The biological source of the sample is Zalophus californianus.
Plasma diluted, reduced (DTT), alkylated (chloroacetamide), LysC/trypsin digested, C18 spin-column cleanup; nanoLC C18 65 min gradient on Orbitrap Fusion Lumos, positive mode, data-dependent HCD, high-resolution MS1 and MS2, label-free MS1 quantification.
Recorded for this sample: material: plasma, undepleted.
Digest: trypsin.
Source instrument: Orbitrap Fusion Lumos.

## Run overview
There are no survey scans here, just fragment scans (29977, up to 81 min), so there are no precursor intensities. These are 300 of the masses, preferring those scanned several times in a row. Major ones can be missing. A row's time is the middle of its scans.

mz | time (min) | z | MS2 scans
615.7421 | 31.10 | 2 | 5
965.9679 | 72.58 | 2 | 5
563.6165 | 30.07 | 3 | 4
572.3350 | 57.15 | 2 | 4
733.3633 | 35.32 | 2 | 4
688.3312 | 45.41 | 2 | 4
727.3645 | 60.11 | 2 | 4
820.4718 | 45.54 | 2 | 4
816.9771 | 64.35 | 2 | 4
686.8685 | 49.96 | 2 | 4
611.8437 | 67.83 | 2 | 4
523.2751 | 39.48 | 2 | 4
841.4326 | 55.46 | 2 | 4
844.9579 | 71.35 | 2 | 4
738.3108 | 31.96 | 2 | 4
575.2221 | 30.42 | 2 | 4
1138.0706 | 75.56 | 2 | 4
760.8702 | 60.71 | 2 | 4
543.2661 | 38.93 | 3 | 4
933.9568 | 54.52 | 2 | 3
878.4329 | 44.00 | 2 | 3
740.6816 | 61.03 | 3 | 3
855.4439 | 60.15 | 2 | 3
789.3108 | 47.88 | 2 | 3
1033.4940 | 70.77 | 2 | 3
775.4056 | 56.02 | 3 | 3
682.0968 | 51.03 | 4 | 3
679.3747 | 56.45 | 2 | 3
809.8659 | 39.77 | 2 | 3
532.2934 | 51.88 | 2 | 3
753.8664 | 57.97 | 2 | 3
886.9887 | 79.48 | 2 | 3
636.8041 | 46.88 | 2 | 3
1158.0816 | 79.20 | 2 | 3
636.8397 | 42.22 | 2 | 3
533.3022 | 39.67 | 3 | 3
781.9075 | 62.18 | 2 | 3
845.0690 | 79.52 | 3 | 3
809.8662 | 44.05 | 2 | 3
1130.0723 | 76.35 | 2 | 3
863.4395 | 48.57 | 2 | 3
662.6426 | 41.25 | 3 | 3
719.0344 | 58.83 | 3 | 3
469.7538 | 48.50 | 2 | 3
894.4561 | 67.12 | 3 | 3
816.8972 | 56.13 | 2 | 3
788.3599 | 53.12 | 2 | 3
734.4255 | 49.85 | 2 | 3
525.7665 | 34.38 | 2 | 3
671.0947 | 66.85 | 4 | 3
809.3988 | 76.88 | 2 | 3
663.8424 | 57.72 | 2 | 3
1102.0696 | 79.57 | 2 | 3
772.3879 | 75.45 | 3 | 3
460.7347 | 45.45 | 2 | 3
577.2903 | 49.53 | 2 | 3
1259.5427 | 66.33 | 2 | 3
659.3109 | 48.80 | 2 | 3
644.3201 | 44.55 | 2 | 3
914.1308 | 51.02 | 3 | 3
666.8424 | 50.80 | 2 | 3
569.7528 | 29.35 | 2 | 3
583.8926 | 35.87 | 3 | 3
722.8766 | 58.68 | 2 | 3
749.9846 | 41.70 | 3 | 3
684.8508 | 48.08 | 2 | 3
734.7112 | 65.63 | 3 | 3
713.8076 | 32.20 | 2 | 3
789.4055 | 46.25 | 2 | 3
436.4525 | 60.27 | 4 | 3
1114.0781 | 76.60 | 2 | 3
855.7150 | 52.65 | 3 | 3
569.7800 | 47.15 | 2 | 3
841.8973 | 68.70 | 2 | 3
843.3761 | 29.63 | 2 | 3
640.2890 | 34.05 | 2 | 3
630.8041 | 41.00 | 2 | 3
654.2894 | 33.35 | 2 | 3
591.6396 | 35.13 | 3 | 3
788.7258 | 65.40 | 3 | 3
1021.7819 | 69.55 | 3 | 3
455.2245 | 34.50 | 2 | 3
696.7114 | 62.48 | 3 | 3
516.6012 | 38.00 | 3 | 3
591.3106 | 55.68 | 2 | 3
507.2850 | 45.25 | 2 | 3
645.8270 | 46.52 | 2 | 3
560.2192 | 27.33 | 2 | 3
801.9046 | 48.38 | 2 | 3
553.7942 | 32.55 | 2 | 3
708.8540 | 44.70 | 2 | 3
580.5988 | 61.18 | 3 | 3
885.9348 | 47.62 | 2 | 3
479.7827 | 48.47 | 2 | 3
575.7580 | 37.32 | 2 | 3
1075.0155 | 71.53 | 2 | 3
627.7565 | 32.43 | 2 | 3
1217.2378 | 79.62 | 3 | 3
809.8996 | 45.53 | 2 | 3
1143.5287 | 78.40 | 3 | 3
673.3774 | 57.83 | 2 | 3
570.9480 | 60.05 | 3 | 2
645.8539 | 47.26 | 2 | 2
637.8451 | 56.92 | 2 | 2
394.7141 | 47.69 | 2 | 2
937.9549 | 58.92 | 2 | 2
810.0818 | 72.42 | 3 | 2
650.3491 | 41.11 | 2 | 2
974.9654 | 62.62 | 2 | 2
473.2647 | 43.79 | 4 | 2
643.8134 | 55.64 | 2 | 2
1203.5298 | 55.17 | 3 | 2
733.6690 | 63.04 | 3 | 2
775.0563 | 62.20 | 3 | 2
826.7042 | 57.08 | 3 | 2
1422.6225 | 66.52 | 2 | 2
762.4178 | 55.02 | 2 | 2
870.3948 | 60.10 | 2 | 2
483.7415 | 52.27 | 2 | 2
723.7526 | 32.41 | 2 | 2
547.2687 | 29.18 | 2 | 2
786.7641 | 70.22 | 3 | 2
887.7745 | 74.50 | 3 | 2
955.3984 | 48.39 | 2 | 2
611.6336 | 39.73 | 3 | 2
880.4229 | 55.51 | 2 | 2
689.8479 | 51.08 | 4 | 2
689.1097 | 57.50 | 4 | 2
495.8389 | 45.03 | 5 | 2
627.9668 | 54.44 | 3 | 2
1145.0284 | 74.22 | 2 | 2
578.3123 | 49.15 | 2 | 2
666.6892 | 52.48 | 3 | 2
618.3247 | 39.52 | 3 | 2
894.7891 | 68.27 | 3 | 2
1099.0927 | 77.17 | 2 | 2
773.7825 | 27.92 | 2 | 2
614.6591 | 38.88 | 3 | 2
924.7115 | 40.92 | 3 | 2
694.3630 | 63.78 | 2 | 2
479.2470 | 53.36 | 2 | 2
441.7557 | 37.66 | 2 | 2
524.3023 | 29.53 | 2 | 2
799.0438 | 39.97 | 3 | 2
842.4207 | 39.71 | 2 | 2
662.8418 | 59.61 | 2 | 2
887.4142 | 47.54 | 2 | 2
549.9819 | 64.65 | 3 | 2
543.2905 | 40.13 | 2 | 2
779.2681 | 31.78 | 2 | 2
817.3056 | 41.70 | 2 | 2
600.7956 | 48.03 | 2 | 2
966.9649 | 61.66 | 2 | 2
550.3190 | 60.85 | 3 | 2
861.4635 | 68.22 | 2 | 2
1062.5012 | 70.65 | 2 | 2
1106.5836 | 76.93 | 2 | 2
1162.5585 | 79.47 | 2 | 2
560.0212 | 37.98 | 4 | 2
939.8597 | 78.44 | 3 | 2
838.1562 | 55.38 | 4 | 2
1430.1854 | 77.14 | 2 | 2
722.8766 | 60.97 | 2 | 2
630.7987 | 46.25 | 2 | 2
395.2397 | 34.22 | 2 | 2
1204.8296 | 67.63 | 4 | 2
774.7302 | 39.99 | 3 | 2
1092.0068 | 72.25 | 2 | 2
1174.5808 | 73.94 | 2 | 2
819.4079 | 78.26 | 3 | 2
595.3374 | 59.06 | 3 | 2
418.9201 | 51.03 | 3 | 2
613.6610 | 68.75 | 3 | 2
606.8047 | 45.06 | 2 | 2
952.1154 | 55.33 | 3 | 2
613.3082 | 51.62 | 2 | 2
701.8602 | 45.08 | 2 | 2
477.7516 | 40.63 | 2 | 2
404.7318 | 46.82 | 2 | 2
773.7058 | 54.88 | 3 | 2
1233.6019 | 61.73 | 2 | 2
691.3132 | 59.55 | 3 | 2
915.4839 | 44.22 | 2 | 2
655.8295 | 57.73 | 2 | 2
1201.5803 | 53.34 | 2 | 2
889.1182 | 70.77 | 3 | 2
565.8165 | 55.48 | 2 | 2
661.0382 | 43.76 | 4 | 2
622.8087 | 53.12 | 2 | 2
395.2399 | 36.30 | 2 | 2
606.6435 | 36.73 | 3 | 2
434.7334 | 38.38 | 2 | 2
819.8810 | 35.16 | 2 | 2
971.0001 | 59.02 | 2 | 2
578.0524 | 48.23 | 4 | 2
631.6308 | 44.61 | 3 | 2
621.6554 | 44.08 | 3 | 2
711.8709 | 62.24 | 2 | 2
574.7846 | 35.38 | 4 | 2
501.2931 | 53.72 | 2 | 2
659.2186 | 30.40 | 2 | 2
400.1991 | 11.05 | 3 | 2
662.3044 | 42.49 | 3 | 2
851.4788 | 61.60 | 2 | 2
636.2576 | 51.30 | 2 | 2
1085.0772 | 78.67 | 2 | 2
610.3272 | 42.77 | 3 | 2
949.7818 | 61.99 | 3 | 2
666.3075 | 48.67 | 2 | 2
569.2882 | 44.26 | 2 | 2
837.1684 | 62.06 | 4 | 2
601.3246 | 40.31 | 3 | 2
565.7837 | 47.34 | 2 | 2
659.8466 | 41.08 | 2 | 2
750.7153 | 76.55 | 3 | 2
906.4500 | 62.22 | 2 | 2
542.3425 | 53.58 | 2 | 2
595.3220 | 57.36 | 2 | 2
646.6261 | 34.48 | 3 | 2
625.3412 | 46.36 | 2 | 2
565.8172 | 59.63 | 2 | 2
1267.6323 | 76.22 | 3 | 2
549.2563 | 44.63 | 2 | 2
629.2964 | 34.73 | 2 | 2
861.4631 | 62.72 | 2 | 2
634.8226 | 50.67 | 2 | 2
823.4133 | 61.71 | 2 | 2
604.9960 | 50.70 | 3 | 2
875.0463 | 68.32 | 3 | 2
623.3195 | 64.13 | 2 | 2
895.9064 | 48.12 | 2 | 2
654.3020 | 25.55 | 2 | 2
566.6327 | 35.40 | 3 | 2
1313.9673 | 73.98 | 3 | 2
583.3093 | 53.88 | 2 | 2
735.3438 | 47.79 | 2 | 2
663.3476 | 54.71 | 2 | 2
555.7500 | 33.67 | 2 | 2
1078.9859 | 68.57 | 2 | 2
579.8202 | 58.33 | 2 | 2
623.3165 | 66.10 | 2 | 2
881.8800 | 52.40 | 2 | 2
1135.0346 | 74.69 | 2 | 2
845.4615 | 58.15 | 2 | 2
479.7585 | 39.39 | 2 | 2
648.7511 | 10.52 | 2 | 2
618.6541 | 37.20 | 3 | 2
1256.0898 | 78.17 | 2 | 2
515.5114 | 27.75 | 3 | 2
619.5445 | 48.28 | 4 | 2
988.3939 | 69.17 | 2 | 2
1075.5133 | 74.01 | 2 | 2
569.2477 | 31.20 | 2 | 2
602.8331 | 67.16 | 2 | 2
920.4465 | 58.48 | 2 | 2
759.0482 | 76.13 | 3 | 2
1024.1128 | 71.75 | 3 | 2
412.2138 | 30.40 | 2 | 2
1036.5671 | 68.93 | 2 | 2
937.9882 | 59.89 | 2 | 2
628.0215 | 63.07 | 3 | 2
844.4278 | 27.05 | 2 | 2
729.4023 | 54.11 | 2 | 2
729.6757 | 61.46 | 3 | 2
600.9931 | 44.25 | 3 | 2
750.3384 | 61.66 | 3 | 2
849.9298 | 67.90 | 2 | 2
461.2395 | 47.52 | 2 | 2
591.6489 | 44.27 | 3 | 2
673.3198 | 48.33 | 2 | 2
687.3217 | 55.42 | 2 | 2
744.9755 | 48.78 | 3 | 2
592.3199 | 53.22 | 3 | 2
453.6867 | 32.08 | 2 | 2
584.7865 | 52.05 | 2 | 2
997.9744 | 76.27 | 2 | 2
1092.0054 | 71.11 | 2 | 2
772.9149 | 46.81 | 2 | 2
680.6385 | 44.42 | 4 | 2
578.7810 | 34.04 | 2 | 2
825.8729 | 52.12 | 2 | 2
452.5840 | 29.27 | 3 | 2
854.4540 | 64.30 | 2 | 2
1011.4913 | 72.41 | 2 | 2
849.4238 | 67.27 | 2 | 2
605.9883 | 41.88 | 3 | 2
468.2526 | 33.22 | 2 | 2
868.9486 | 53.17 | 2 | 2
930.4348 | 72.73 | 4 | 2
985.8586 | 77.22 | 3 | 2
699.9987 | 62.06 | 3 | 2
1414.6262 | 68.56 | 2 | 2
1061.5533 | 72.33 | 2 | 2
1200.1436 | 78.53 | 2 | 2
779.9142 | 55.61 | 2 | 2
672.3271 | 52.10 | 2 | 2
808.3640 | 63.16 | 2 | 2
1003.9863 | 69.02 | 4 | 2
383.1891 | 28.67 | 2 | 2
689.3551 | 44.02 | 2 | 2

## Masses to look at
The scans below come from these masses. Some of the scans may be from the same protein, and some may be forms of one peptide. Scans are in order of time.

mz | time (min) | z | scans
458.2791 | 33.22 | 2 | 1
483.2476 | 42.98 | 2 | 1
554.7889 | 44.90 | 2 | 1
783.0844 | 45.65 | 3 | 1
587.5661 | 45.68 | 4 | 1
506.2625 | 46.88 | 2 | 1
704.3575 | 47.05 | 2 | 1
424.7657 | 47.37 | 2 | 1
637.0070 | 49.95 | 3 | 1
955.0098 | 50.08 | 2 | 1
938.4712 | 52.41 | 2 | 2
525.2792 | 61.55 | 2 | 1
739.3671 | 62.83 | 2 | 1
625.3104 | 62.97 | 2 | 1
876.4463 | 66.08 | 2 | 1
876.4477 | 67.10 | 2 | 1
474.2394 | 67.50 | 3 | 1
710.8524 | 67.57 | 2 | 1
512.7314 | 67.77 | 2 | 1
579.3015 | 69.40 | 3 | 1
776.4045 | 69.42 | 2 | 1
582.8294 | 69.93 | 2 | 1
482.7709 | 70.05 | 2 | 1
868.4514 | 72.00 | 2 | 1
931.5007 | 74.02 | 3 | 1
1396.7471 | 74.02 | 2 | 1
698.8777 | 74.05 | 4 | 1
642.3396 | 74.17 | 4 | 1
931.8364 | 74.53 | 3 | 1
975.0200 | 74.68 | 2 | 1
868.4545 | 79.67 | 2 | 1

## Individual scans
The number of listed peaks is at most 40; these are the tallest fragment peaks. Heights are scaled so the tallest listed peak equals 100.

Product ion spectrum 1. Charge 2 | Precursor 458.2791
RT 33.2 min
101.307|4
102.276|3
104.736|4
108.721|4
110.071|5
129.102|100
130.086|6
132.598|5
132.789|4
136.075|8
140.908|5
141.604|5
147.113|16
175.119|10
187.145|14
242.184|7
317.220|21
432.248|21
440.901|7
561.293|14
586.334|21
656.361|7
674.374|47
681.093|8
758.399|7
Leading candidate: LKLEN[Deamidated]GLK
Probability: 99%
Annotated peaks: {"y1-H2O": 129.10, "y1-NH3": 130.09, "y1": 147.11, "b2": 242.18, "y3": 317.22, "y4": 432.25, "y5": 561.29, "b6": 656.36, "y6": 674.37}

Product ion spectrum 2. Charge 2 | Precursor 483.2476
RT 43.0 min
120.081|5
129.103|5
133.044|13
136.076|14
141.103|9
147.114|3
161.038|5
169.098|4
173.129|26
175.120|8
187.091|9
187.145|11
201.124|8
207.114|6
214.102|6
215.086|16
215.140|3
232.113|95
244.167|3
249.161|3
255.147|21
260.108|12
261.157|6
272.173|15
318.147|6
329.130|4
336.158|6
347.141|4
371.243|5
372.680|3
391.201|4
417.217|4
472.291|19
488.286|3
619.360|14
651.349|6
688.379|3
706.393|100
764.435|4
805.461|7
Leading candidate: C[Carbamidomethyl]VSFTVPR
Probability: 99%
Annotated peaks: {"imm(F)": 120.08, "a1": 133.04, "internal TV-CO": 173.13, "y1": 175.12, "internal TV": 201.12, "a2": 232.11, "y2-NH3": 255.15, "b2": 260.11, "y2": 272.17, "internal SFT-H2O": 318.15, "b3-H2O": 329.13, "internal SFT": 336.16, "b3": 347.14, "y3": 371.24, "y4": 472.29, "y5": 619.36, "y6-H2O": 688.38, "y6": 706.39, "y7": 805.46}

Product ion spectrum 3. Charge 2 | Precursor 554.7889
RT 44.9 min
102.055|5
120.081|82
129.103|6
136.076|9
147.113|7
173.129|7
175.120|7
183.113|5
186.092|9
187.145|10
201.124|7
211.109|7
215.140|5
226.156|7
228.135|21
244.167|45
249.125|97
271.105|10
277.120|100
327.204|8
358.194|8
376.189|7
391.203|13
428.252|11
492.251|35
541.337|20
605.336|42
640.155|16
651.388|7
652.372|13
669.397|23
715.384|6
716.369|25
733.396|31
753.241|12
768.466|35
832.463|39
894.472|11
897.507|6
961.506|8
Leading candidate: FEVQITM[Oxidation]PK
Probability: 99%
Annotated peaks: {"imm(E)": 102.06, "imm(F)": 120.08, "y1-H2O": 129.10, "y1": 147.11, "internal IT-CO": 187.15, "internal IT": 215.14, "y2-H2O": 226.16, "internal VQ": 228.14, "y2": 244.17, "a2": 249.13, "b2": 277.12, "y3-CH4SO": 327.20, "y6-H2O++": 358.19, "b3": 376.19, "y3": 391.20, "y4-CH4SO": 428.25, "y4": 492.25, "y5-CH4SO": 541.34, "y5": 605.34, "y6-CH4SO": 669.40, "y6-H2O": 715.38, "y6-NH3": 716.37, "y6": 733.40, "y7-CH4SO": 768.47, "y7": 832.46, "y8-CH4SO": 897.51, "y8": 961.51}

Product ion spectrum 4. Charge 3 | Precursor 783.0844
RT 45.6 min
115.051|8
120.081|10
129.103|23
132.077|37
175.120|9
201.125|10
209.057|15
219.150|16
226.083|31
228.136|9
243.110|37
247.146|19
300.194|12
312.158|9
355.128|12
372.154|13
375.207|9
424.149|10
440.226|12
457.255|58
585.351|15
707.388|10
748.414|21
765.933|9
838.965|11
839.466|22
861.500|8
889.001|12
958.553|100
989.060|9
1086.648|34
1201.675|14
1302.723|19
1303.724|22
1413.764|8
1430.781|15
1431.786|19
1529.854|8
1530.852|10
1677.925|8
Leading candidate: NQESLVFVQTDKPIYKPGQR
Probability: 99%
Annotated peaks: {"imm(F)": 120.08, "y1": 175.12, "internal SL": 201.13, "internal VF-CO": 219.15, "b2-NH3": 226.08, "internal VQ": 228.14, "b2": 243.11, "internal VF": 247.15, "internal SLV": 300.19, "b3-NH3": 355.13, "b3": 372.15, "internal FVQ": 375.21, "y4-NH3": 440.23, "y4": 457.26, "y5": 585.35, "y12-NH3++": 707.39, "y6": 748.41, "y14++": 838.97, "y7": 861.50, "y8": 958.55, "y9": 1086.65, "y10": 1201.68, "y11": 1302.72, "y11 iso1": 1303.72, "y12-NH3": 1413.76, "y12": 1430.78, "y12 iso1": 1431.79, "y13": 1529.85, "y13 iso1": 1530.85}

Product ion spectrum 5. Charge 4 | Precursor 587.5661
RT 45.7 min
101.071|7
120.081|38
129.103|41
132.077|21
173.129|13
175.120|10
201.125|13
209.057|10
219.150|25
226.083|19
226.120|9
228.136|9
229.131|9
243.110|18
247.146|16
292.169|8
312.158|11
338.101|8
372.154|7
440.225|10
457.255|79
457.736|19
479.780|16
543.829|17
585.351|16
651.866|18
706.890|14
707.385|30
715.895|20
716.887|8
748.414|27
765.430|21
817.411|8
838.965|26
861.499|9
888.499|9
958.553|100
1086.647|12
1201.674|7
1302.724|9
Same neutral mass as scan 4, at another charge and at about the same time. Recurring here: scan 4's y5, y6, y7, y8, y9, y10, y11 and y14++.
Leading candidate: NQESLVFVQTDKPIYKPGQR
Probability: 99%
Annotated peaks: {"imm(Q)": 101.07, "imm(F)": 120.08, "internal SL-CO": 173.13, "y1": 175.12, "internal SL": 201.13, "internal VF-CO": 219.15, "b2-NH3": 226.08, "internal VQ": 228.14, "y4++": 229.13, "b2": 243.11, "internal VF": 247.15, "internal YK": 292.17, "b3": 372.15, "y4-NH3": 440.23, "y4": 457.26, "y8++": 479.78, "y9++": 543.83, "y5": 585.35, "y11++": 651.87, "y12-H2O++": 706.89, "y12-NH3++": 707.39, "y12++": 715.90, "y6": 748.41, "y13++": 765.43, "y14++": 838.97, "y7": 861.50, "y15++": 888.50, "y8": 958.55, "y9": 1086.65, "y10": 1201.67, "y11": 1302.72}

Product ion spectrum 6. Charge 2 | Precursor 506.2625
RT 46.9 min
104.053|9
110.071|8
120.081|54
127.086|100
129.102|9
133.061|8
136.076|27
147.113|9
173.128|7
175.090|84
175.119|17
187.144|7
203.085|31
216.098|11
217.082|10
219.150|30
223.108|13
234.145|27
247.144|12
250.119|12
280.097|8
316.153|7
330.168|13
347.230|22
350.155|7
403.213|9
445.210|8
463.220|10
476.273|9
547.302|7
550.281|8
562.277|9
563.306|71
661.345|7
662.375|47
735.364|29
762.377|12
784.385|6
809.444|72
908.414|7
Leading candidate: AMFVSELSK
Probability: 99%
Annotated peaks: {"imm(M)": 104.05, "imm(F)": 120.08, "y1-H2O": 129.10, "y1": 147.11, "a2": 175.09, "b2": 203.09, "internal SE": 217.08, "internal FV-CO": 219.15, "y2": 234.15, "internal FV": 247.14, "internal VSE": 316.15, "internal SEL": 330.17, "y3": 347.23, "b3": 350.16, "internal FVSE": 463.22, "y4": 476.27, "y5": 563.31, "y6": 662.38, "y7": 809.44}

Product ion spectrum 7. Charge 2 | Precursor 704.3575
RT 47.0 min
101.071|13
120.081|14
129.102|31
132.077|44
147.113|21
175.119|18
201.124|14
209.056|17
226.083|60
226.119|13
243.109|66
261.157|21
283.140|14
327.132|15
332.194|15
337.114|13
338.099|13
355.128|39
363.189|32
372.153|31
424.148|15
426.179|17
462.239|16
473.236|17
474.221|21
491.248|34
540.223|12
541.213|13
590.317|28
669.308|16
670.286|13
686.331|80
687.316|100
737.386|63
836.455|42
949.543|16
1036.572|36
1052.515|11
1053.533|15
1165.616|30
Compared with scan 4, the neutral mass is about 939.53 Da lighter. Shared peaks include scan 4's b2 and b3. Moved by the same mass: that scan's y9 to 147.11 (y1 here), y11 to 363.19 (y3 here), y12 to 491.25 (y4 here), y13 to 590.32 (y5 here).
Leading candidate: NQESLVFVQTDK
Probability: 99%
Annotated peaks: {"imm(Q)": 101.07, "imm(F)": 120.08, "y1-H2O": 129.10, "y1": 147.11, "internal SL": 201.12, "b2-NH3": 226.08, "b2": 243.11, "b3-NH3": 355.13, "y3": 363.19, "b3": 372.15, "y4-H2O": 473.24, "y4-NH3": 474.22, "y4": 491.25, "y5": 590.32, "y6": 737.39, "y7": 836.46, "y8": 949.54, "y9": 1036.57, "y10": 1165.62}

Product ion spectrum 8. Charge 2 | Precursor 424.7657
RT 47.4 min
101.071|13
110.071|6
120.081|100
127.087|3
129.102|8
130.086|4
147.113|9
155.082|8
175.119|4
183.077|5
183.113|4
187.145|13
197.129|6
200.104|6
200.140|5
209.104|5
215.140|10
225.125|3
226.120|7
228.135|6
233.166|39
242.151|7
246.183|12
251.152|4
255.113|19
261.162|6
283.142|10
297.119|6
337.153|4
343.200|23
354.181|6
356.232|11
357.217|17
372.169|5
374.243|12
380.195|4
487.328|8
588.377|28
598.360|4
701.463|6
Leading candidate: FLTIQVK
Probability: 99%
Annotated peaks: {"imm(Q)": 101.07, "imm(F)": 120.08, "y1-H2O": 129.10, "y1-NH3": 130.09, "y1": 147.11, "internal LT-CO": 187.15, "internal LT-H2O": 197.13, "internal QV-CO": 200.14, "internal LT": 215.14, "internal QV": 228.14, "a2": 233.17, "internal IQ": 242.15, "y2": 246.18, "b2": 261.16, "internal TIQ": 343.20, "y3-H2O": 356.23, "y3-NH3": 357.22, "y3": 374.24, "y4": 487.33, "y5": 588.38, "y6": 701.46}

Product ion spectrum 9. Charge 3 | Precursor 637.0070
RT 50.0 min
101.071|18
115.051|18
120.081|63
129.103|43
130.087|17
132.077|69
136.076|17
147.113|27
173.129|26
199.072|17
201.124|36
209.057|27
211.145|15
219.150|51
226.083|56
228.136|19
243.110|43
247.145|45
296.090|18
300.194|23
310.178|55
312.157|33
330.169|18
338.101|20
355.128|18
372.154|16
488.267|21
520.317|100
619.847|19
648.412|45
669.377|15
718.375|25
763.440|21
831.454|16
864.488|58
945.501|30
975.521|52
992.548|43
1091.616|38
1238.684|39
Against scan 4, this peptide measures about 438.23 Da lighter. Shared peaks include that scan's b2 and b3. Shifted by that mass: that scan's y5 to 147.11 (y1 here), y6 to 310.18 (y2 here), y8 to 520.32 (y4 here), y9 to 648.41 (y5 here), y10 to 763.44 (y6 here).
Leading candidate: NQESLVFVQTDKPIYK
Probability: 99%
Annotated peaks: {"imm(Q)": 101.07, "imm(F)": 120.08, "y1-H2O": 129.10, "y1-NH3": 130.09, "imm(Y)": 136.08, "y1": 147.11, "internal SL-CO": 173.13, "internal SL": 201.12, "internal PI": 211.15, "internal VF-CO": 219.15, "b2-NH3": 226.08, "internal VQ": 228.14, "b2": 243.11, "internal VF": 247.15, "internal SLV": 300.19, "y2": 310.18, "internal ESL-H2O": 312.16, "internal ESL": 330.17, "b3-NH3": 355.13, "b3": 372.15, "y8-NH3++": 488.27, "y4": 520.32, "y10++": 619.85, "y5": 648.41, "y11++": 669.38, "y6": 763.44, "y7": 864.49, "y8-NH3": 975.52, "y8": 992.55, "y9": 1091.62, "y10": 1238.68}

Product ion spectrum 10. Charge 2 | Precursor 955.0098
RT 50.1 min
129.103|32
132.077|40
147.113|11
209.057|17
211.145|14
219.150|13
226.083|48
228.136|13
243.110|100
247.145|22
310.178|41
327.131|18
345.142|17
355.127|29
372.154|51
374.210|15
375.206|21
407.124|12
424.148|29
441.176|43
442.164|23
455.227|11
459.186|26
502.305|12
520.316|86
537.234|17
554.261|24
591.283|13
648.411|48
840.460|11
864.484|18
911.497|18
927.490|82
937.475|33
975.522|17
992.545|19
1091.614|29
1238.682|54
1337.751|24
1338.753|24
The same neutral mass as scan 9, at another charge and at about the same time. Shared peaks include scan 9's y1, y2, y4, y5, y7, y8, y9 and y10.
Leading candidate: NQESLVFVQTDKPIYK
Probability: 99%
Annotated peaks: {"y1-H2O": 129.10, "y1": 147.11, "internal PI": 211.15, "internal VF-CO": 219.15, "b2-NH3": 226.08, "internal VQ": 228.14, "b2": 243.11, "internal VF": 247.15, "y2": 310.18, "internal QES-H2O": 327.13, "internal QES": 345.14, "b3-NH3": 355.13, "b3": 372.15, "internal PIY": 374.21, "internal FVQ": 375.21, "b4-H2O": 441.18, "b4-NH3": 442.16, "b4": 459.19, "y4-H2O": 502.31, "y4": 520.32, "b5-H2O": 554.26, "y5": 648.41, "y7": 864.48, "y8-NH3": 975.52, "y8": 992.55, "y9": 1091.61, "y10": 1238.68, "y11": 1337.75, "y11 iso1": 1338.75}

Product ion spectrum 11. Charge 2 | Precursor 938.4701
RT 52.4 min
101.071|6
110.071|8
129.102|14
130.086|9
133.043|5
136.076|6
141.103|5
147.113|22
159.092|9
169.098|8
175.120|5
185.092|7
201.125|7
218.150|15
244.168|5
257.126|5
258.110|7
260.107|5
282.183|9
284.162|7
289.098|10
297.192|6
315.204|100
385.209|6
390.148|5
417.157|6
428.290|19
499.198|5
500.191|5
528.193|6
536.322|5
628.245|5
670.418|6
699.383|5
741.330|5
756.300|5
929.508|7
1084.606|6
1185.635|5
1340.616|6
Leading candidate: LSTTC[Carbamidomethyl]QQQMQELLPAK
Probability: 99%
Annotated peaks: {"imm(Q)": 101.07, "y1-H2O": 129.10, "y1-NH3": 130.09, "imm(C(cam))": 133.04, "internal PA-CO": 141.10, "y1": 147.11, "internal PA": 169.10, "b2": 201.13, "y2": 218.15, "internal QQ": 257.13, "internal QE": 258.11, "internal QM": 260.11, "internal LPA": 282.18, "b3-H2O": 284.16, "internal C[Carbamidomethyl]Q": 289.10, "y3-H2O": 297.19, "y3": 315.20, "b4-H2O": 385.21, "internal TC[Carbamidomethyl]Q": 390.15, "internal C[Carbamidomethyl]QQ": 417.16, "y4": 428.29, "y6": 670.42, "y8": 929.51, "y10": 1185.64}

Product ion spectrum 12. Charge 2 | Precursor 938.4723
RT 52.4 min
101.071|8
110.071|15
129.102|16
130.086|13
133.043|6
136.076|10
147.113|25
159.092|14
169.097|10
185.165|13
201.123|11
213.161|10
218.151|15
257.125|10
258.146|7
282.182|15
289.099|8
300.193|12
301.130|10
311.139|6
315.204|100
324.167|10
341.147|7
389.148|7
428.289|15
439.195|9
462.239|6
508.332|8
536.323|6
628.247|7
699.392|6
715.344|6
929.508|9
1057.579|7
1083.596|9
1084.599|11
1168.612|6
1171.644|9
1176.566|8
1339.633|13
The same precursor as scan 11 and at about the same time. The peaks in common include that scan's b2, y1, y2, y3, y4 and y8.
Leading candidate: LSTTC[Carbamidomethyl]QQQMQELLPAK
Probability: 90%
Annotated peaks: {"imm(Q)": 101.07, "y1-H2O": 129.10, "y1-NH3": 130.09, "imm(C(cam))": 133.04, "y1": 147.11, "internal PA": 169.10, "b2": 201.12, "y2": 218.15, "internal QQ": 257.13, "internal LPA": 282.18, "internal C[Carbamidomethyl]Q": 289.10, "y3": 315.20, "internal MQE": 389.15, "y4": 428.29, "y8": 929.51, "y9": 1057.58, "y10-NH3": 1168.61}

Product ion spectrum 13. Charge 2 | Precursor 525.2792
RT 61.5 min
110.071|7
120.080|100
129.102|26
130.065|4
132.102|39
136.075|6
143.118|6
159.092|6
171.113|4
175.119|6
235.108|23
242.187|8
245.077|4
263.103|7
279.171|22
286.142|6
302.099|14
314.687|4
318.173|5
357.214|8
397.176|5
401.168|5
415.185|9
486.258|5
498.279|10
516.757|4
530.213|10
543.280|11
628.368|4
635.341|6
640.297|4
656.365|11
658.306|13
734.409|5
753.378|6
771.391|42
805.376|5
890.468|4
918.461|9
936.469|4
Leading candidate: LKDEGLDFL
Probability: 99%
Annotated peaks: {"imm(F)": 120.08, "y1": 132.10, "internal GL-CO": 143.12, "internal GL": 171.11, "internal DF-CO": 235.11, "b2": 242.19, "internal DE": 245.08, "internal DF": 263.10, "y2": 279.17, "internal GLD": 286.14, "internal DEG": 302.10, "b3": 357.21, "internal DEGL": 415.19, "b4": 486.26, "b5": 543.28, "a6": 628.37, "b6": 656.37, "b7-H2O": 753.38, "b7": 771.39, "a8": 890.47, "b8": 918.46, "y8": 936.47}

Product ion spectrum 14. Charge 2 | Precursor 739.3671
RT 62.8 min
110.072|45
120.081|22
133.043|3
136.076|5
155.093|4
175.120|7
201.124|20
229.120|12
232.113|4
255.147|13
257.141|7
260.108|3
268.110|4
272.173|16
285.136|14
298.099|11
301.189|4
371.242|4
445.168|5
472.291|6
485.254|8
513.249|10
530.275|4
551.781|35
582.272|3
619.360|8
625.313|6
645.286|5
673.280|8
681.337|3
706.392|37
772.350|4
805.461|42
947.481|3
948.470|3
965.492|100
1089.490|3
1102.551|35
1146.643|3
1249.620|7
Compared with scan 2, this peptide measures about 512.24 Da heavier. Shared peaks include scan 2's y1, y2, y3, y4, y5, y6 and y7. Moved by the same mass: that scan's b2 to 772.35 (b6 here).
Leading candidate: DLFHC[Carbamidomethyl]VSFTVPR
Probability: 99%
Annotated peaks: {"imm(H)": 110.07, "imm(F)": 120.08, "imm(C(cam))": 133.04, "y1": 175.12, "a2": 201.12, "b2": 229.12, "internal C[Carbamidomethyl]V-CO": 232.11, "y2-NH3": 255.15, "internal FH-CO": 257.14, "internal C[Carbamidomethyl]V": 260.11, "y2": 272.17, "internal FH": 285.14, "internal HC[Carbamidomethyl]": 298.10, "y3": 371.24, "internal FHC[Carbamidomethyl]": 445.17, "y4": 472.29, "a4": 485.25, "b4": 513.25, "y9++": 551.78, "y5": 619.36, "y10++": 625.31, "a5": 645.29, "b5": 673.28, "y6": 706.39, "b6": 772.35, "y7": 805.46, "y8-H2O": 947.48, "y8-NH3": 948.47, "y8": 965.49, "b9-H2O": 1089.49, "y9": 1102.55, "y10": 1249.62}

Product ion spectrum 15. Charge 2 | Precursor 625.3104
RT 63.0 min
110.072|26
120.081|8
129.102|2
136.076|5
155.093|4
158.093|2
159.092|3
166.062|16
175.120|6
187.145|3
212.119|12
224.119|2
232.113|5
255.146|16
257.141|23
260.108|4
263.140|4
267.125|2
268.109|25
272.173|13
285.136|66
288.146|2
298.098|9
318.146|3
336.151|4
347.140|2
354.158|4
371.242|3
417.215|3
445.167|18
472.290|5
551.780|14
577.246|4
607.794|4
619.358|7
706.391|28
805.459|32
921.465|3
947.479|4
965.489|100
Relative to scan 14, this peptide measures about 228.11 Da lighter. The peaks in common include scan 14's y2, y3, y4, y5, y6, y7, y8 and y9++. Moved by the same mass: scan 14's b4 to 285.14 (b2 here), b5 to 445.17 (b3 here).
Leading candidate: FHC[Carbamidomethyl]VSFTVPR
Probability: 99%
Annotated peaks: {"imm(H)": 110.07, "imm(F)": 120.08, "y1-NH3": 158.09, "y1": 175.12, "internal C[Carbamidomethyl]V-CO": 232.11, "y2-NH3": 255.15, "a2": 257.14, "internal C[Carbamidomethyl]V": 260.11, "b2-H2O": 267.13, "y2": 272.17, "b2": 285.14, "internal HC[Carbamidomethyl]": 298.10, "internal C[Carbamidomethyl]VS": 347.14, "y3": 371.24, "b3": 445.17, "y4": 472.29, "y9++": 551.78, "y5": 619.36, "y6": 706.39, "y7": 805.46, "y8-H2O": 947.48, "y8": 965.49}

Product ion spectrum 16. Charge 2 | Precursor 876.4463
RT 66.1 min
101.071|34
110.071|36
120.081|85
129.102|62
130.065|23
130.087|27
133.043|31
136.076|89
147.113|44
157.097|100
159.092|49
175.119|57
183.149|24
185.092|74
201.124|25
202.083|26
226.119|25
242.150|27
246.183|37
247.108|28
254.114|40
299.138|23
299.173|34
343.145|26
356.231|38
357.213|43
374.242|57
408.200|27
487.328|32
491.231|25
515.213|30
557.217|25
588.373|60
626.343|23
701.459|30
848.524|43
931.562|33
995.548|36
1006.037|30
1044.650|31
Compared with scan 8, this peptide measures about 903.36 Da heavier. Shared peaks include that scan's y1, y2, y3, y4, y5 and y6.
Leading candidate: SPSNEEIM[Oxidation]FLTIQVK
Probability: 99%
Annotated peaks: {"imm(Q)": 101.07, "imm(F)": 120.08, "y1-H2O": 129.10, "y1-NH3": 130.09, "y1": 147.11, "a2": 157.10, "b2": 185.09, "internal SN": 202.08, "internal IQ": 242.15, "y2": 246.18, "b3-H2O": 254.11, "internal PSN": 299.14, "y3-H2O": 356.23, "y3-NH3": 357.21, "y3": 374.24, "y4": 487.33, "b5": 515.21, "y5": 588.37, "y6": 701.46, "y7": 848.52, "y8-CH4SO": 931.56, "y8": 995.55, "y9-CH4SO": 1044.65}

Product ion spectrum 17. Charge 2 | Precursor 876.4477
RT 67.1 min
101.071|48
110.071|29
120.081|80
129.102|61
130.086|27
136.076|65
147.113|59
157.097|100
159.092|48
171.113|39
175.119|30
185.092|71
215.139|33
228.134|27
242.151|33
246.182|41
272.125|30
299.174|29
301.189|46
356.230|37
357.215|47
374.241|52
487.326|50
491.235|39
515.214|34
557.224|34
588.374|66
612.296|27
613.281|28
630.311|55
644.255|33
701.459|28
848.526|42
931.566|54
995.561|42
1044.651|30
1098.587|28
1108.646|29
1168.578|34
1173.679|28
Same precursor as scan 16. Shared peaks include scan 16's y1, y2, y3, y4, y5, y6, y7 and y8.
Leading candidate: SPSNEEIM[Oxidation]FLTIQVK
Probability: 99%
Annotated peaks: {"imm(Q)": 101.07, "imm(F)": 120.08, "y1-H2O": 129.10, "y1-NH3": 130.09, "y1": 147.11, "a2": 157.10, "b2": 185.09, "internal LT": 215.14, "internal QV": 228.13, "internal IQ": 242.15, "y2": 246.18, "b3": 272.13, "y3-H2O": 356.23, "y3-NH3": 357.22, "y3": 374.24, "y4": 487.33, "b5": 515.21, "internal PSNEE": 557.22, "y5": 588.37, "b6": 644.26, "y6": 701.46, "y7": 848.53, "y8-CH4SO": 931.57, "y8": 995.56, "y9-CH4SO": 1044.65, "y9": 1108.65}

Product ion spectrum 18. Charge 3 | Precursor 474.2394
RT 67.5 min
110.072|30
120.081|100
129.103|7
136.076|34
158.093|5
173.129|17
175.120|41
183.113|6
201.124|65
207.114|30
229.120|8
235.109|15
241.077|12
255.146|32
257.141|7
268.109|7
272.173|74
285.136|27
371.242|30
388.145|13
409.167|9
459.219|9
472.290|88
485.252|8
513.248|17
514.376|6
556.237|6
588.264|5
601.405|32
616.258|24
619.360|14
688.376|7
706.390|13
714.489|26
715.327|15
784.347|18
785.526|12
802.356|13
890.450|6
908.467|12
Relative to scan 14, the neutral mass is about 57.02 Da lighter. The peaks in common include scan 14's b2, b4, y1, y2, y3, y4, y5 and y6. Shifted by that mass: scan 14's b5 to 616.26, b6 to 715.33, y8 to 908.47.
Leading candidate: DLFHCVSFTVPR
Probability: 99%
Annotated peaks: {"imm(H)": 110.07, "imm(F)": 120.08, "y1-NH3": 158.09, "y1": 175.12, "a2": 201.12, "internal SF-CO": 207.11, "b2": 229.12, "internal SF": 235.11, "internal HC": 241.08, "y2-NH3": 255.15, "internal FH-CO": 257.14, "y2": 272.17, "internal FH": 285.14, "y3": 371.24, "internal FHC": 388.15, "y4": 472.29, "a4": 485.25, "b4": 513.25, "a5": 588.26, "b5": 616.26, "y5": 619.36, "y6-H2O": 688.38, "y6": 706.39, "b6": 715.33, "b7-H2O": 784.35, "b7": 802.36, "y8": 908.47}

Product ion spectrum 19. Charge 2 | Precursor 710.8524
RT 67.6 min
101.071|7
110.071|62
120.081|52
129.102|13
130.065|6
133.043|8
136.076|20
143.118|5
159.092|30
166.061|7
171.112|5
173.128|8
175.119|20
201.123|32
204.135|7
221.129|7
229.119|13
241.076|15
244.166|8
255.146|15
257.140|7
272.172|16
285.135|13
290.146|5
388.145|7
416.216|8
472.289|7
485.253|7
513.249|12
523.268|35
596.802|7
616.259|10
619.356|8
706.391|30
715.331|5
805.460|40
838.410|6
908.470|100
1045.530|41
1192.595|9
Same neutral mass as scan 18, at another charge and at about the same time. Shared peaks include scan 18's b5, b6, y1, y2, y4, y5, y6 and y8.
Leading candidate: DLFHCVSFTVPR
Probability: 99%
Annotated peaks: {"imm(H)": 110.07, "imm(F)": 120.08, "y1": 175.12, "a2": 201.12, "b2": 229.12, "internal HC": 241.08, "y2-NH3": 255.15, "internal FH-CO": 257.14, "y2": 272.17, "internal FH": 285.14, "internal FHC": 388.15, "y4": 472.29, "a4": 485.25, "b4": 513.25, "y9++": 523.27, "y10++": 596.80, "b5": 616.26, "y5": 619.36, "y6": 706.39, "b6": 715.33, "y7": 805.46, "y8": 908.47, "y9": 1045.53, "y10": 1192.60}

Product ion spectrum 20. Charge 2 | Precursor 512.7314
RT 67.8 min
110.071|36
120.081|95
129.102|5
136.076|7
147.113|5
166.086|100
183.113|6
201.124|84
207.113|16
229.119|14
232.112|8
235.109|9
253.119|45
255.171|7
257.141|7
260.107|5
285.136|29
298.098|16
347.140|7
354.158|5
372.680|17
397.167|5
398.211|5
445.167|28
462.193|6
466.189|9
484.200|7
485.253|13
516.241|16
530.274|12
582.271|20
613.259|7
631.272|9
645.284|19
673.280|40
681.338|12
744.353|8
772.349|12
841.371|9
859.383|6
Relative to scan 14, the neutral mass is about 453.27 Da lighter. The peaks in common include scan 14's b2, b5 and b6. Moved by the same mass: that scan's y5 to 166.09 (y1 here), y6 to 253.12 (y2 here).
Leading candidate: DLFHC[Carbamidomethyl]VSF
Probability: 95%
Annotated peaks: {"imm(H)": 110.07, "imm(F)": 120.08, "y1": 166.09, "a2": 201.12, "b2": 229.12, "internal C[Carbamidomethyl]V-CO": 232.11, "y2-H2O": 235.11, "y2": 253.12, "internal FH-CO": 257.14, "internal C[Carbamidomethyl]V": 260.11, "internal FH": 285.14, "internal HC[Carbamidomethyl]": 298.10, "internal C[Carbamidomethyl]VS": 347.14, "internal HC[Carbamidomethyl]V": 397.17, "internal FHC[Carbamidomethyl]": 445.17, "internal HC[Carbamidomethyl]VS": 484.20, "y5-H2O": 631.27, "a5": 645.28, "b5": 673.28, "a6": 744.35, "b6": 772.35, "b7-H2O": 841.37, "b7": 859.38}

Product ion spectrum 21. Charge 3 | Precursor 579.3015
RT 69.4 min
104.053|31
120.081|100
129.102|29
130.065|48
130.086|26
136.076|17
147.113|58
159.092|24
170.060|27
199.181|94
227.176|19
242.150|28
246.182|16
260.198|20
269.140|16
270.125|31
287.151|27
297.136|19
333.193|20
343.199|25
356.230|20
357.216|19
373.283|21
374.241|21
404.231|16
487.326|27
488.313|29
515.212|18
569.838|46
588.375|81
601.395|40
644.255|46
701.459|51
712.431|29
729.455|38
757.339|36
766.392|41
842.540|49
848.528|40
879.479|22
Relative to scan 16, this peptide measures about 16.00 Da lighter. The peaks in common include that scan's b5, y1, y2, y3, y4, y5, y6 and y7.
Leading candidate: SPSNEEIMFLTIQVK
Probability: 99%
Annotated peaks: {"imm(M)": 104.05, "imm(F)": 120.08, "y1-H2O": 129.10, "y1-NH3": 130.09, "y1": 147.11, "internal IQ": 242.15, "y2": 246.18, "internal TIQ": 343.20, "y3-H2O": 356.23, "y3-NH3": 357.22, "y3": 374.24, "y4": 487.33, "b5": 515.21, "y5": 588.38, "b6": 644.26, "y6": 701.46, "b7": 757.34, "y7": 848.53}

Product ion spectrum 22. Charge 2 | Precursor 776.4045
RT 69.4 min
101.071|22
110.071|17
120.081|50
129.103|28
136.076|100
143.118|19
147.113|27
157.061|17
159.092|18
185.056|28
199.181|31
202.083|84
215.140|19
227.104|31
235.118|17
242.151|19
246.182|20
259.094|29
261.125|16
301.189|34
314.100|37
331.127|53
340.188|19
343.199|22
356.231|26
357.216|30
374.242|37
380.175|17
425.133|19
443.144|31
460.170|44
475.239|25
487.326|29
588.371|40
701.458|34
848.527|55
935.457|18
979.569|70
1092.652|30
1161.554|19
Compared with scan 21, this peptide measures about 184.09 Da lighter. Recurring here: that scan's y1, y2, y3, y4, y5, y6 and y7. Moved by the same mass: that scan's b5 to 331.13 (b3 here), b6 to 460.17 (b4 here).
Leading candidate: SNEEIMFLTIQVK
Probability: 99%
Annotated peaks: {"imm(Q)": 101.07, "imm(F)": 120.08, "y1-H2O": 129.10, "y1": 147.11, "b2-NH3": 185.06, "b2": 202.08, "internal LT": 215.14, "internal IQ": 242.15, "y2": 246.18, "internal EE": 259.09, "b3-NH3": 314.10, "b3": 331.13, "internal TIQ": 343.20, "y3-H2O": 356.23, "y3-NH3": 357.22, "y3": 374.24, "b4-NH3": 443.14, "b4": 460.17, "y4": 487.33, "y5": 588.37, "y6": 701.46, "y7": 848.53, "y8": 979.57, "y9": 1092.65, "b10-NH3": 1161.55}

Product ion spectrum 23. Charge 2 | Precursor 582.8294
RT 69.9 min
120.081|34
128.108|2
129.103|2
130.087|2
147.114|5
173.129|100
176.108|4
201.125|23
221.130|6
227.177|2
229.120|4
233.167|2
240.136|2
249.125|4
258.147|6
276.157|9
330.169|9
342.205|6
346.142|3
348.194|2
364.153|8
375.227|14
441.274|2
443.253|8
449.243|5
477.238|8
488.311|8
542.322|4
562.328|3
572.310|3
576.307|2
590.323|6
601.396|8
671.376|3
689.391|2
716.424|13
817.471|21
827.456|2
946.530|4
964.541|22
Leading candidate: SLFTDLLVEK
Probability: 99%
Annotated peaks: {"imm(F)": 120.08, "y1-H2O": 129.10, "y1-NH3": 130.09, "y1": 147.11, "a2": 173.13, "b2": 201.13, "internal FT-CO": 221.13, "internal LL": 227.18, "internal DL": 229.12, "internal FT": 249.13, "y2-H2O": 258.15, "y2": 276.16, "internal TDL": 330.17, "internal DLL": 342.21, "internal FTD-H2O": 346.14, "b3": 348.19, "internal FTD": 364.15, "y3": 375.23, "internal DLLV": 441.27, "internal TDLL": 443.25, "b4": 449.24, "internal LFTD": 477.24, "y4": 488.31, "y5": 601.40, "y6": 716.42, "y7": 817.47, "y8-H2O": 946.53, "y8": 964.54}

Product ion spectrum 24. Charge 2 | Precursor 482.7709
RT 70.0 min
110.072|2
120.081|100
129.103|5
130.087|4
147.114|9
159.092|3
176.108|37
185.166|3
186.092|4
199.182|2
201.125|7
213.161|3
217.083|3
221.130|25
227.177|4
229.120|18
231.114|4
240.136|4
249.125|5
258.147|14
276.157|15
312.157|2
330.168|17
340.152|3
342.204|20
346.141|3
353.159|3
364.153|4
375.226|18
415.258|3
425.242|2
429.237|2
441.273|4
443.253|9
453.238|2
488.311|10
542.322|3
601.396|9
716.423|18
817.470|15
Compared with scan 23, this peptide measures about 200.12 Da lighter. The peaks in common include that scan's y1, y2, y3, y4, y5, y6 and y7. Shifted by that mass: scan 23's b4 to 249.13 (b2 here).
Leading candidate: FTDLLVEK
Probability: 99%
Annotated peaks: {"imm(F)": 120.08, "y1-H2O": 129.10, "y1-NH3": 130.09, "y1": 147.11, "internal LV-CO": 185.17, "internal LL-CO": 199.18, "internal DL-CO": 201.13, "internal LV": 213.16, "internal TD": 217.08, "a2": 221.13, "internal LL": 227.18, "internal DL": 229.12, "b2-H2O": 231.11, "b2": 249.13, "y2-H2O": 258.15, "y2": 276.16, "internal TDL-H2O": 312.16, "internal TDL": 330.17, "internal DLL": 342.20, "b3-H2O": 346.14, "b3": 364.15, "y3": 375.23, "internal DLLV": 441.27, "internal TDLL": 443.25, "y4": 488.31, "y5": 601.40, "y6": 716.42, "y7": 817.47}

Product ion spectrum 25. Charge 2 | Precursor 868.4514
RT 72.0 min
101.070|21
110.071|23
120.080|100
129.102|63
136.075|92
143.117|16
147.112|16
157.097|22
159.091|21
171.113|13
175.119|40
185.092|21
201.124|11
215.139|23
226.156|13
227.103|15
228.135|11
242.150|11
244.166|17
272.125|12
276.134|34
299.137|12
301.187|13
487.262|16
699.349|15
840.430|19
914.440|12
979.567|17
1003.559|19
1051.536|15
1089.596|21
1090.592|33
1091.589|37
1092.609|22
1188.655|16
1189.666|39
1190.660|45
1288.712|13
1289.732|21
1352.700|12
Against scan 16, this peptide measures about 15.99 Da lighter. Recurring here: that scan's b2 and y1. Shifted by that mass: that scan's y8 to 979.57.
Leading candidate: SPSNEEIMFLTIQVK
Probability: 90%
Annotated peaks: {"imm(Q)": 101.07, "imm(F)": 120.08, "y1-H2O": 129.10, "y1": 147.11, "a2": 157.10, "b2": 185.09, "b3": 272.13, "y8": 979.57}

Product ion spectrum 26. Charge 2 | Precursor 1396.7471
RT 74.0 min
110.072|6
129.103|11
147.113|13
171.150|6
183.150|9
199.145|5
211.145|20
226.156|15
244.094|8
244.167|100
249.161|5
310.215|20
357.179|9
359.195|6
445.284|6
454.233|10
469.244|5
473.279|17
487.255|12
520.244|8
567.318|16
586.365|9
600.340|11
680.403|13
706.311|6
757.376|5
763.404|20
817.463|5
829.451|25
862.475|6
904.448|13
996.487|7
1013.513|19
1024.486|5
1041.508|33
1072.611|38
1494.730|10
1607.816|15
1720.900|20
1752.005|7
Leading candidate: VVSLDENFHPLNELIPLVYIQDPK
Probability: 99%
Annotated peaks: {"imm(H)": 110.07, "y1-H2O": 129.10, "y1": 147.11, "a2": 171.15, "internal PL-CO": 183.15, "b2": 199.15, "internal PL": 211.15, "y2-H2O": 226.16, "internal EN": 244.09, "y2": 244.17, "internal PLV": 310.22, "internal LNE": 357.18, "y3": 359.20, "internal PLNE": 454.23, "y4-H2O": 469.24, "internal PLVY": 473.28, "y4": 487.26, "internal YIQD": 520.24, "internal PLNEL": 567.32, "internal PLVYI": 586.37, "y5": 600.34, "internal PLNELI": 680.40, "b7": 757.38, "y6": 763.40, "y7": 862.48, "b8": 904.45, "a9": 1013.51, "b9-NH3": 1024.49, "b9": 1041.51, "y9": 1072.61, "b13": 1494.73, "b14": 1607.82, "b15": 1720.90, "y15": 1752.01}

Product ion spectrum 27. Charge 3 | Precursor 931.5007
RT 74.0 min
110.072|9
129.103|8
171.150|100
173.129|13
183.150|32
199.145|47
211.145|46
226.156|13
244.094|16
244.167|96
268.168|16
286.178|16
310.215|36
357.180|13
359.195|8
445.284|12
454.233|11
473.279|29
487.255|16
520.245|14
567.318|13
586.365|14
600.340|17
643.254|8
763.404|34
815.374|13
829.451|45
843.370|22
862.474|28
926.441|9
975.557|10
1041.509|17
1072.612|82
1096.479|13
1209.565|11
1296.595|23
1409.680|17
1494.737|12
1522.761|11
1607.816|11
The same neutral mass as scan 26, in a different charge state and at about the same time. Shared peaks include scan 26's b14, y2, y3, y4, y5, y6, y7 and y9.
Leading candidate: VVSLDENFHPLNELIPLVYIQDPK
Probability: 99%
Annotated peaks: {"imm(H)": 110.07, "y1-H2O": 129.10, "a2": 171.15, "internal PL-CO": 183.15, "b2": 199.15, "internal PL": 211.15, "y2-H2O": 226.16, "internal EN": 244.09, "y2": 244.17, "b3-H2O": 268.17, "b3": 286.18, "internal PLV": 310.22, "internal LNE": 357.18, "y3": 359.20, "internal PLNE": 454.23, "internal PLVY": 473.28, "y4": 487.26, "internal YIQD": 520.25, "internal PLNEL": 567.32, "internal PLVYI": 586.37, "y5": 600.34, "y6": 763.40, "y7": 862.47, "y8": 975.56, "b9": 1041.51, "y9": 1072.61, "b13": 1494.74, "b14": 1607.82}

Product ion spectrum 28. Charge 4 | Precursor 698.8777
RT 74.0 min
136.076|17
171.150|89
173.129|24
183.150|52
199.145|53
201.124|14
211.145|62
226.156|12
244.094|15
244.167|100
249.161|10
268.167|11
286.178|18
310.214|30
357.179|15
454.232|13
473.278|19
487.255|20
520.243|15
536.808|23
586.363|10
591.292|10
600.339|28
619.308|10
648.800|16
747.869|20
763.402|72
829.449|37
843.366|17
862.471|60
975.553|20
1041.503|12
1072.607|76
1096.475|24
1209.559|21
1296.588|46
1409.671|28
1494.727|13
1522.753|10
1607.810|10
The same neutral mass as scan 27, in a different charge state and at about the same time. The peaks in common include that scan's b14, y2, y4, y5, y6, y7, y8 and y9.
Leading candidate: VVSLDENFHPLNELIPLVYIQDPK
Probability: 99%
Annotated peaks: {"imm(Y)": 136.08, "a2": 171.15, "internal SL-CO": 173.13, "internal PL-CO": 183.15, "b2": 199.15, "internal SL": 201.12, "internal PL": 211.15, "y2-H2O": 226.16, "internal EN": 244.09, "y2": 244.17, "b3-H2O": 268.17, "b3": 286.18, "internal PLV": 310.21, "internal LNE": 357.18, "internal PLNE": 454.23, "internal PLVY": 473.28, "y4": 487.26, "internal YIQD": 520.24, "y9++": 536.81, "internal PLVYI": 586.36, "y5": 600.34, "b13++": 747.87, "y6": 763.40, "y7": 862.47, "y8": 975.55, "b9": 1041.50, "y9": 1072.61, "b13": 1494.73, "b14": 1607.81}

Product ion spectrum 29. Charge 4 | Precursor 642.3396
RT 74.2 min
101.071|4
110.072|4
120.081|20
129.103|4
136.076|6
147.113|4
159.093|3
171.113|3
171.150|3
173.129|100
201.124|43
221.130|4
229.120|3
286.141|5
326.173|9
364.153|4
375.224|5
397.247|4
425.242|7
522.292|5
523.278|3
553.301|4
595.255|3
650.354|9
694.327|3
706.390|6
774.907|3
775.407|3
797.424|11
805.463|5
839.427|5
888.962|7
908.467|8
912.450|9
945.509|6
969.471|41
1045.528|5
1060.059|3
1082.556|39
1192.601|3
Relative to scan 19, this peptide measures about 1145.64 Da heavier. The peaks in common include that scan's y6, y7, y8, y9 and y10.
Leading candidate: SLFTDLLVEKDLFHCVSFTVPR
Probability: 90%
Annotated peaks: {"imm(H)": 110.07, "imm(F)": 120.08, "a2": 173.13, "b2": 201.12, "internal DL": 229.12, "internal FTD": 364.15, "y6": 706.39, "y13++": 774.91, "y13++ iso1": 775.41, "y7": 805.46, "y14++": 839.43, "y15++": 888.96, "y8": 908.47, "y16++": 945.51, "y9": 1045.53, "y10": 1192.60}

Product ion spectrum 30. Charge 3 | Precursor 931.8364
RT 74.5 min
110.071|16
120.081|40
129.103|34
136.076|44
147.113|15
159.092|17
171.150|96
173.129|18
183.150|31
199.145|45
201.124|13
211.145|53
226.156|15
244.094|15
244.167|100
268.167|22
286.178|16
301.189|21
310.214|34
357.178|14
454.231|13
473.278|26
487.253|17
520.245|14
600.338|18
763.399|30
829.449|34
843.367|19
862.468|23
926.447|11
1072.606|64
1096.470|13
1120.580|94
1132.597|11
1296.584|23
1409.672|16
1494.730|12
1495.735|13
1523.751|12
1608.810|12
Leading candidate: VVSLDENFHPLNELIPLVYIQDPK selected as M+1
Probability: 90%
Annotated peaks: {"imm(H)": 110.07, "imm(F)": 120.08, "y1-H2O": 129.10, "imm(Y)": 136.08, "y1": 147.11, "a2": 171.15, "internal SL-CO": 173.13, "internal PL-CO": 183.15, "b2": 199.15, "internal SL": 201.12, "internal PL": 211.15, "y2-H2O": 226.16, "internal EN": 244.09, "y2": 244.17, "b3-H2O": 268.17, "b3": 286.18, "internal PLV": 310.21, "internal LNE": 357.18, "internal PLNE": 454.23, "internal PLVY": 473.28, "y4": 487.25, "internal YIQD": 520.25, "y5": 600.34, "y6": 763.40, "y7": 862.47, "y9": 1072.61, "b13": 1494.73, "b13 iso1": 1495.74}

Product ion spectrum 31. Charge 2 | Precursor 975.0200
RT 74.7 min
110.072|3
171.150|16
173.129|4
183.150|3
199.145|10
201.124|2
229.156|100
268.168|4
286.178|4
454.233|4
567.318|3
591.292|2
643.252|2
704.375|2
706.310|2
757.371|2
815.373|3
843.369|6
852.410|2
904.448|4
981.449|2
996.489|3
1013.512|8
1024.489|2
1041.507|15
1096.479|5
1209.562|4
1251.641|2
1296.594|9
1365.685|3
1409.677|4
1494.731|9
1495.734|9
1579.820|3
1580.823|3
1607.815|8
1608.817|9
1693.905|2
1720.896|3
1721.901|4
Against scan 26, the neutral mass is about 843.45 Da lighter. Shared peaks include that scan's b2, b7, b8, b9, b13, b14 and b15. Moved by the same mass: that scan's y9 to 229.16 (y2 here).
Leading candidate: VVSLDENFHPLNELIPL
Probability: 99%
Annotated peaks: {"imm(H)": 110.07, "a2": 171.15, "internal SL-CO": 173.13, "b2": 199.15, "internal SL": 201.12, "y2": 229.16, "b3-H2O": 268.17, "b3": 286.18, "internal PLNE": 454.23, "internal PLNEL": 567.32, "b7": 757.37, "b8": 904.45, "a9": 1013.51, "b9-NH3": 1024.49, "b9": 1041.51, "b11": 1251.64, "b12": 1365.69, "b13": 1494.73, "b13 iso1": 1495.73, "a14": 1579.82, "a14 iso1": 1580.82, "b14": 1607.82, "b14 iso1": 1608.82, "b15": 1720.90, "b15 iso1": 1721.90}

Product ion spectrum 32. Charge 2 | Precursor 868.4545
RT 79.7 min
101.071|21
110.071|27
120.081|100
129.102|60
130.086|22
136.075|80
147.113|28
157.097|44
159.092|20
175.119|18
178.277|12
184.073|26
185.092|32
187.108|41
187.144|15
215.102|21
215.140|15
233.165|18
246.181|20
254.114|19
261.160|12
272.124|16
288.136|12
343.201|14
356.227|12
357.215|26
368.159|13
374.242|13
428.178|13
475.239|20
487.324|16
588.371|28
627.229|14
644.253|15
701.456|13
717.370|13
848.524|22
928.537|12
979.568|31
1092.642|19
The same precursor as scan 25, but 8 min later. Shared peaks include scan 25's b2, b3, y1 and y8.
Leading candidate: SPSNEEIMFLTIQVK
Probability: 99%
Annotated peaks: {"imm(Q)": 101.07, "imm(F)": 120.08, "y1-H2O": 129.10, "y1-NH3": 130.09, "y1": 147.11, "a2": 157.10, "b2": 185.09, "internal LT-CO": 187.14, "internal LT": 215.14, "internal FL-CO": 233.17, "y2": 246.18, "b3-H2O": 254.11, "internal FL": 261.16, "b3": 272.12, "internal TIQ": 343.20, "y3-H2O": 356.23, "y3-NH3": 357.22, "b4-H2O": 368.16, "y3": 374.24, "internal PSNE": 428.18, "y4": 487.32, "y5": 588.37, "b6-NH3": 627.23, "b6": 644.25, "y6": 701.46, "y7": 848.52, "y8": 979.57, "y9": 1092.64}

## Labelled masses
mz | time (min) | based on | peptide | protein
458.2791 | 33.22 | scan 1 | LKLEN[Deamidated]GLK | Alpha-2-macroglobulin (A0A6J2D0A8)
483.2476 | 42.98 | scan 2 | C[Carbamidomethyl]VSFTVPR | Alpha-2-macroglobulin (A0A6J2D0A8)
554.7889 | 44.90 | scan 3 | FEVQITM[Oxidation]PK | Alpha-2-macroglobulin (A0A6J2D0A8)
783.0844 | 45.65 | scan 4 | NQESLVFVQTDKPIYKPGQR | Alpha-2-macroglobulin (A0A6J2D0A8)
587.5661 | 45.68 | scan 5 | NQESLVFVQTDKPIYKPGQR | Alpha-2-macroglobulin (A0A6J2D0A8)
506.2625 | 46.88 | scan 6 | AMFVSELSK | CFB
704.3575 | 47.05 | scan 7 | NQESLVFVQTDK | Alpha-2-macroglobulin (A0A6J2D0A8)
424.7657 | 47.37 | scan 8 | FLTIQVK | Alpha-2-macroglobulin (A0A6J2D0A8)
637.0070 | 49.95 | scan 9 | NQESLVFVQTDKPIYK | Alpha-2-macroglobulin (A0A6J2D0A8)
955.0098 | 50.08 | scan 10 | NQESLVFVQTDKPIYK | Alpha-2-macroglobulin (A0A6J2D0A8)
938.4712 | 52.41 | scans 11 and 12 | LSTTC[Carbamidomethyl]QQQMQELLPAK | CFB
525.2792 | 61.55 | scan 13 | LKDEGLDFL | CFB
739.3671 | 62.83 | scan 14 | DLFHC[Carbamidomethyl]VSFTVPR | Alpha-2-macroglobulin (A0A6J2D0A8)
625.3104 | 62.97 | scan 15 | FHC[Carbamidomethyl]VSFTVPR | Alpha-2-macroglobulin (A0A6J2D0A8)
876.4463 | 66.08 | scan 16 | SPSNEEIM[Oxidation]FLTIQVK | Alpha-2-macroglobulin (A0A6J2D0A8)
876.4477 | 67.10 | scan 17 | SPSNEEIM[Oxidation]FLTIQVK | Alpha-2-macroglobulin (A0A6J2D0A8)
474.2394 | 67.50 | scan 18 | DLFHCVSFTVPR | Alpha-2-macroglobulin (A0A6J2D0A8)
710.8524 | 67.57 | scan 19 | DLFHCVSFTVPR | Alpha-2-macroglobulin (A0A6J2D0A8)
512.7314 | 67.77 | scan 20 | DLFHC[Carbamidomethyl]VSF | Alpha-2-macroglobulin (A0A6J2D0A8)
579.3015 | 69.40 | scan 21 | SPSNEEIMFLTIQVK | Alpha-2-macroglobulin (A0A6J2D0A8)
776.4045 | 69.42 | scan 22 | SNEEIMFLTIQVK | Alpha-2-macroglobulin (A0A6J2D0A8)
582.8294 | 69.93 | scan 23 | SLFTDLLVEK | Alpha-2-macroglobulin (A0A6J2D0A8)
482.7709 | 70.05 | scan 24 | FTDLLVEK | Alpha-2-macroglobulin (A0A6J2D0A8)
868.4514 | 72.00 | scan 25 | SPSNEEIMFLTIQVK | Alpha-2-macroglobulin (A0A6J2D0A8)
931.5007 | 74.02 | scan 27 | VVSLDENFHPLNELIPLVYIQDPK | Alpha-2-macroglobulin (A0A6J2D0A8)
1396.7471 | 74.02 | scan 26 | VVSLDENFHPLNELIPLVYIQDPK | Alpha-2-macroglobulin (A0A6J2D0A8)
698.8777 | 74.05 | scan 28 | VVSLDENFHPLNELIPLVYIQDPK | Alpha-2-macroglobulin (A0A6J2D0A8)
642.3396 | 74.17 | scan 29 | SLFTDLLVEKDLFHCVSFTVPR | Alpha-2-macroglobulin (A0A6J2D0A8)
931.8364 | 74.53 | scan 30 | VVSLDENFHPLNELIPLVYIQDPK selected as M+1 | Alpha-2-macroglobulin (A0A6J2D0A8)
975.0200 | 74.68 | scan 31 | VVSLDENFHPLNELIPL | Alpha-2-macroglobulin (A0A6J2D0A8)
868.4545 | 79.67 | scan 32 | SPSNEEIMFLTIQVK | Alpha-2-macroglobulin (A0A6J2D0A8)

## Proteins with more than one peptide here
- Scans 1, 2, 3, 4, 5, 7, 8, 9, 10, 14, 15, 16, 17, 18, 19, 20, 21, 22, 23, 24, 25, 26, 27, 28, 29, 30, 31 and 32: 17 peptides of Alpha-2-macroglobulin (LOC113922167, A0A6J2D0A8). These scans cover residues 72-108, 124-143, 148-171, 181-188 and 229-237 of its 1480 residues.
- Scans 6, 11, 12 and 13: 3 peptides of Complement factor B (CFB, A0A6J2DV32). These scans cover residues 611-626, 630-638 and 760-768 of its 768 residues.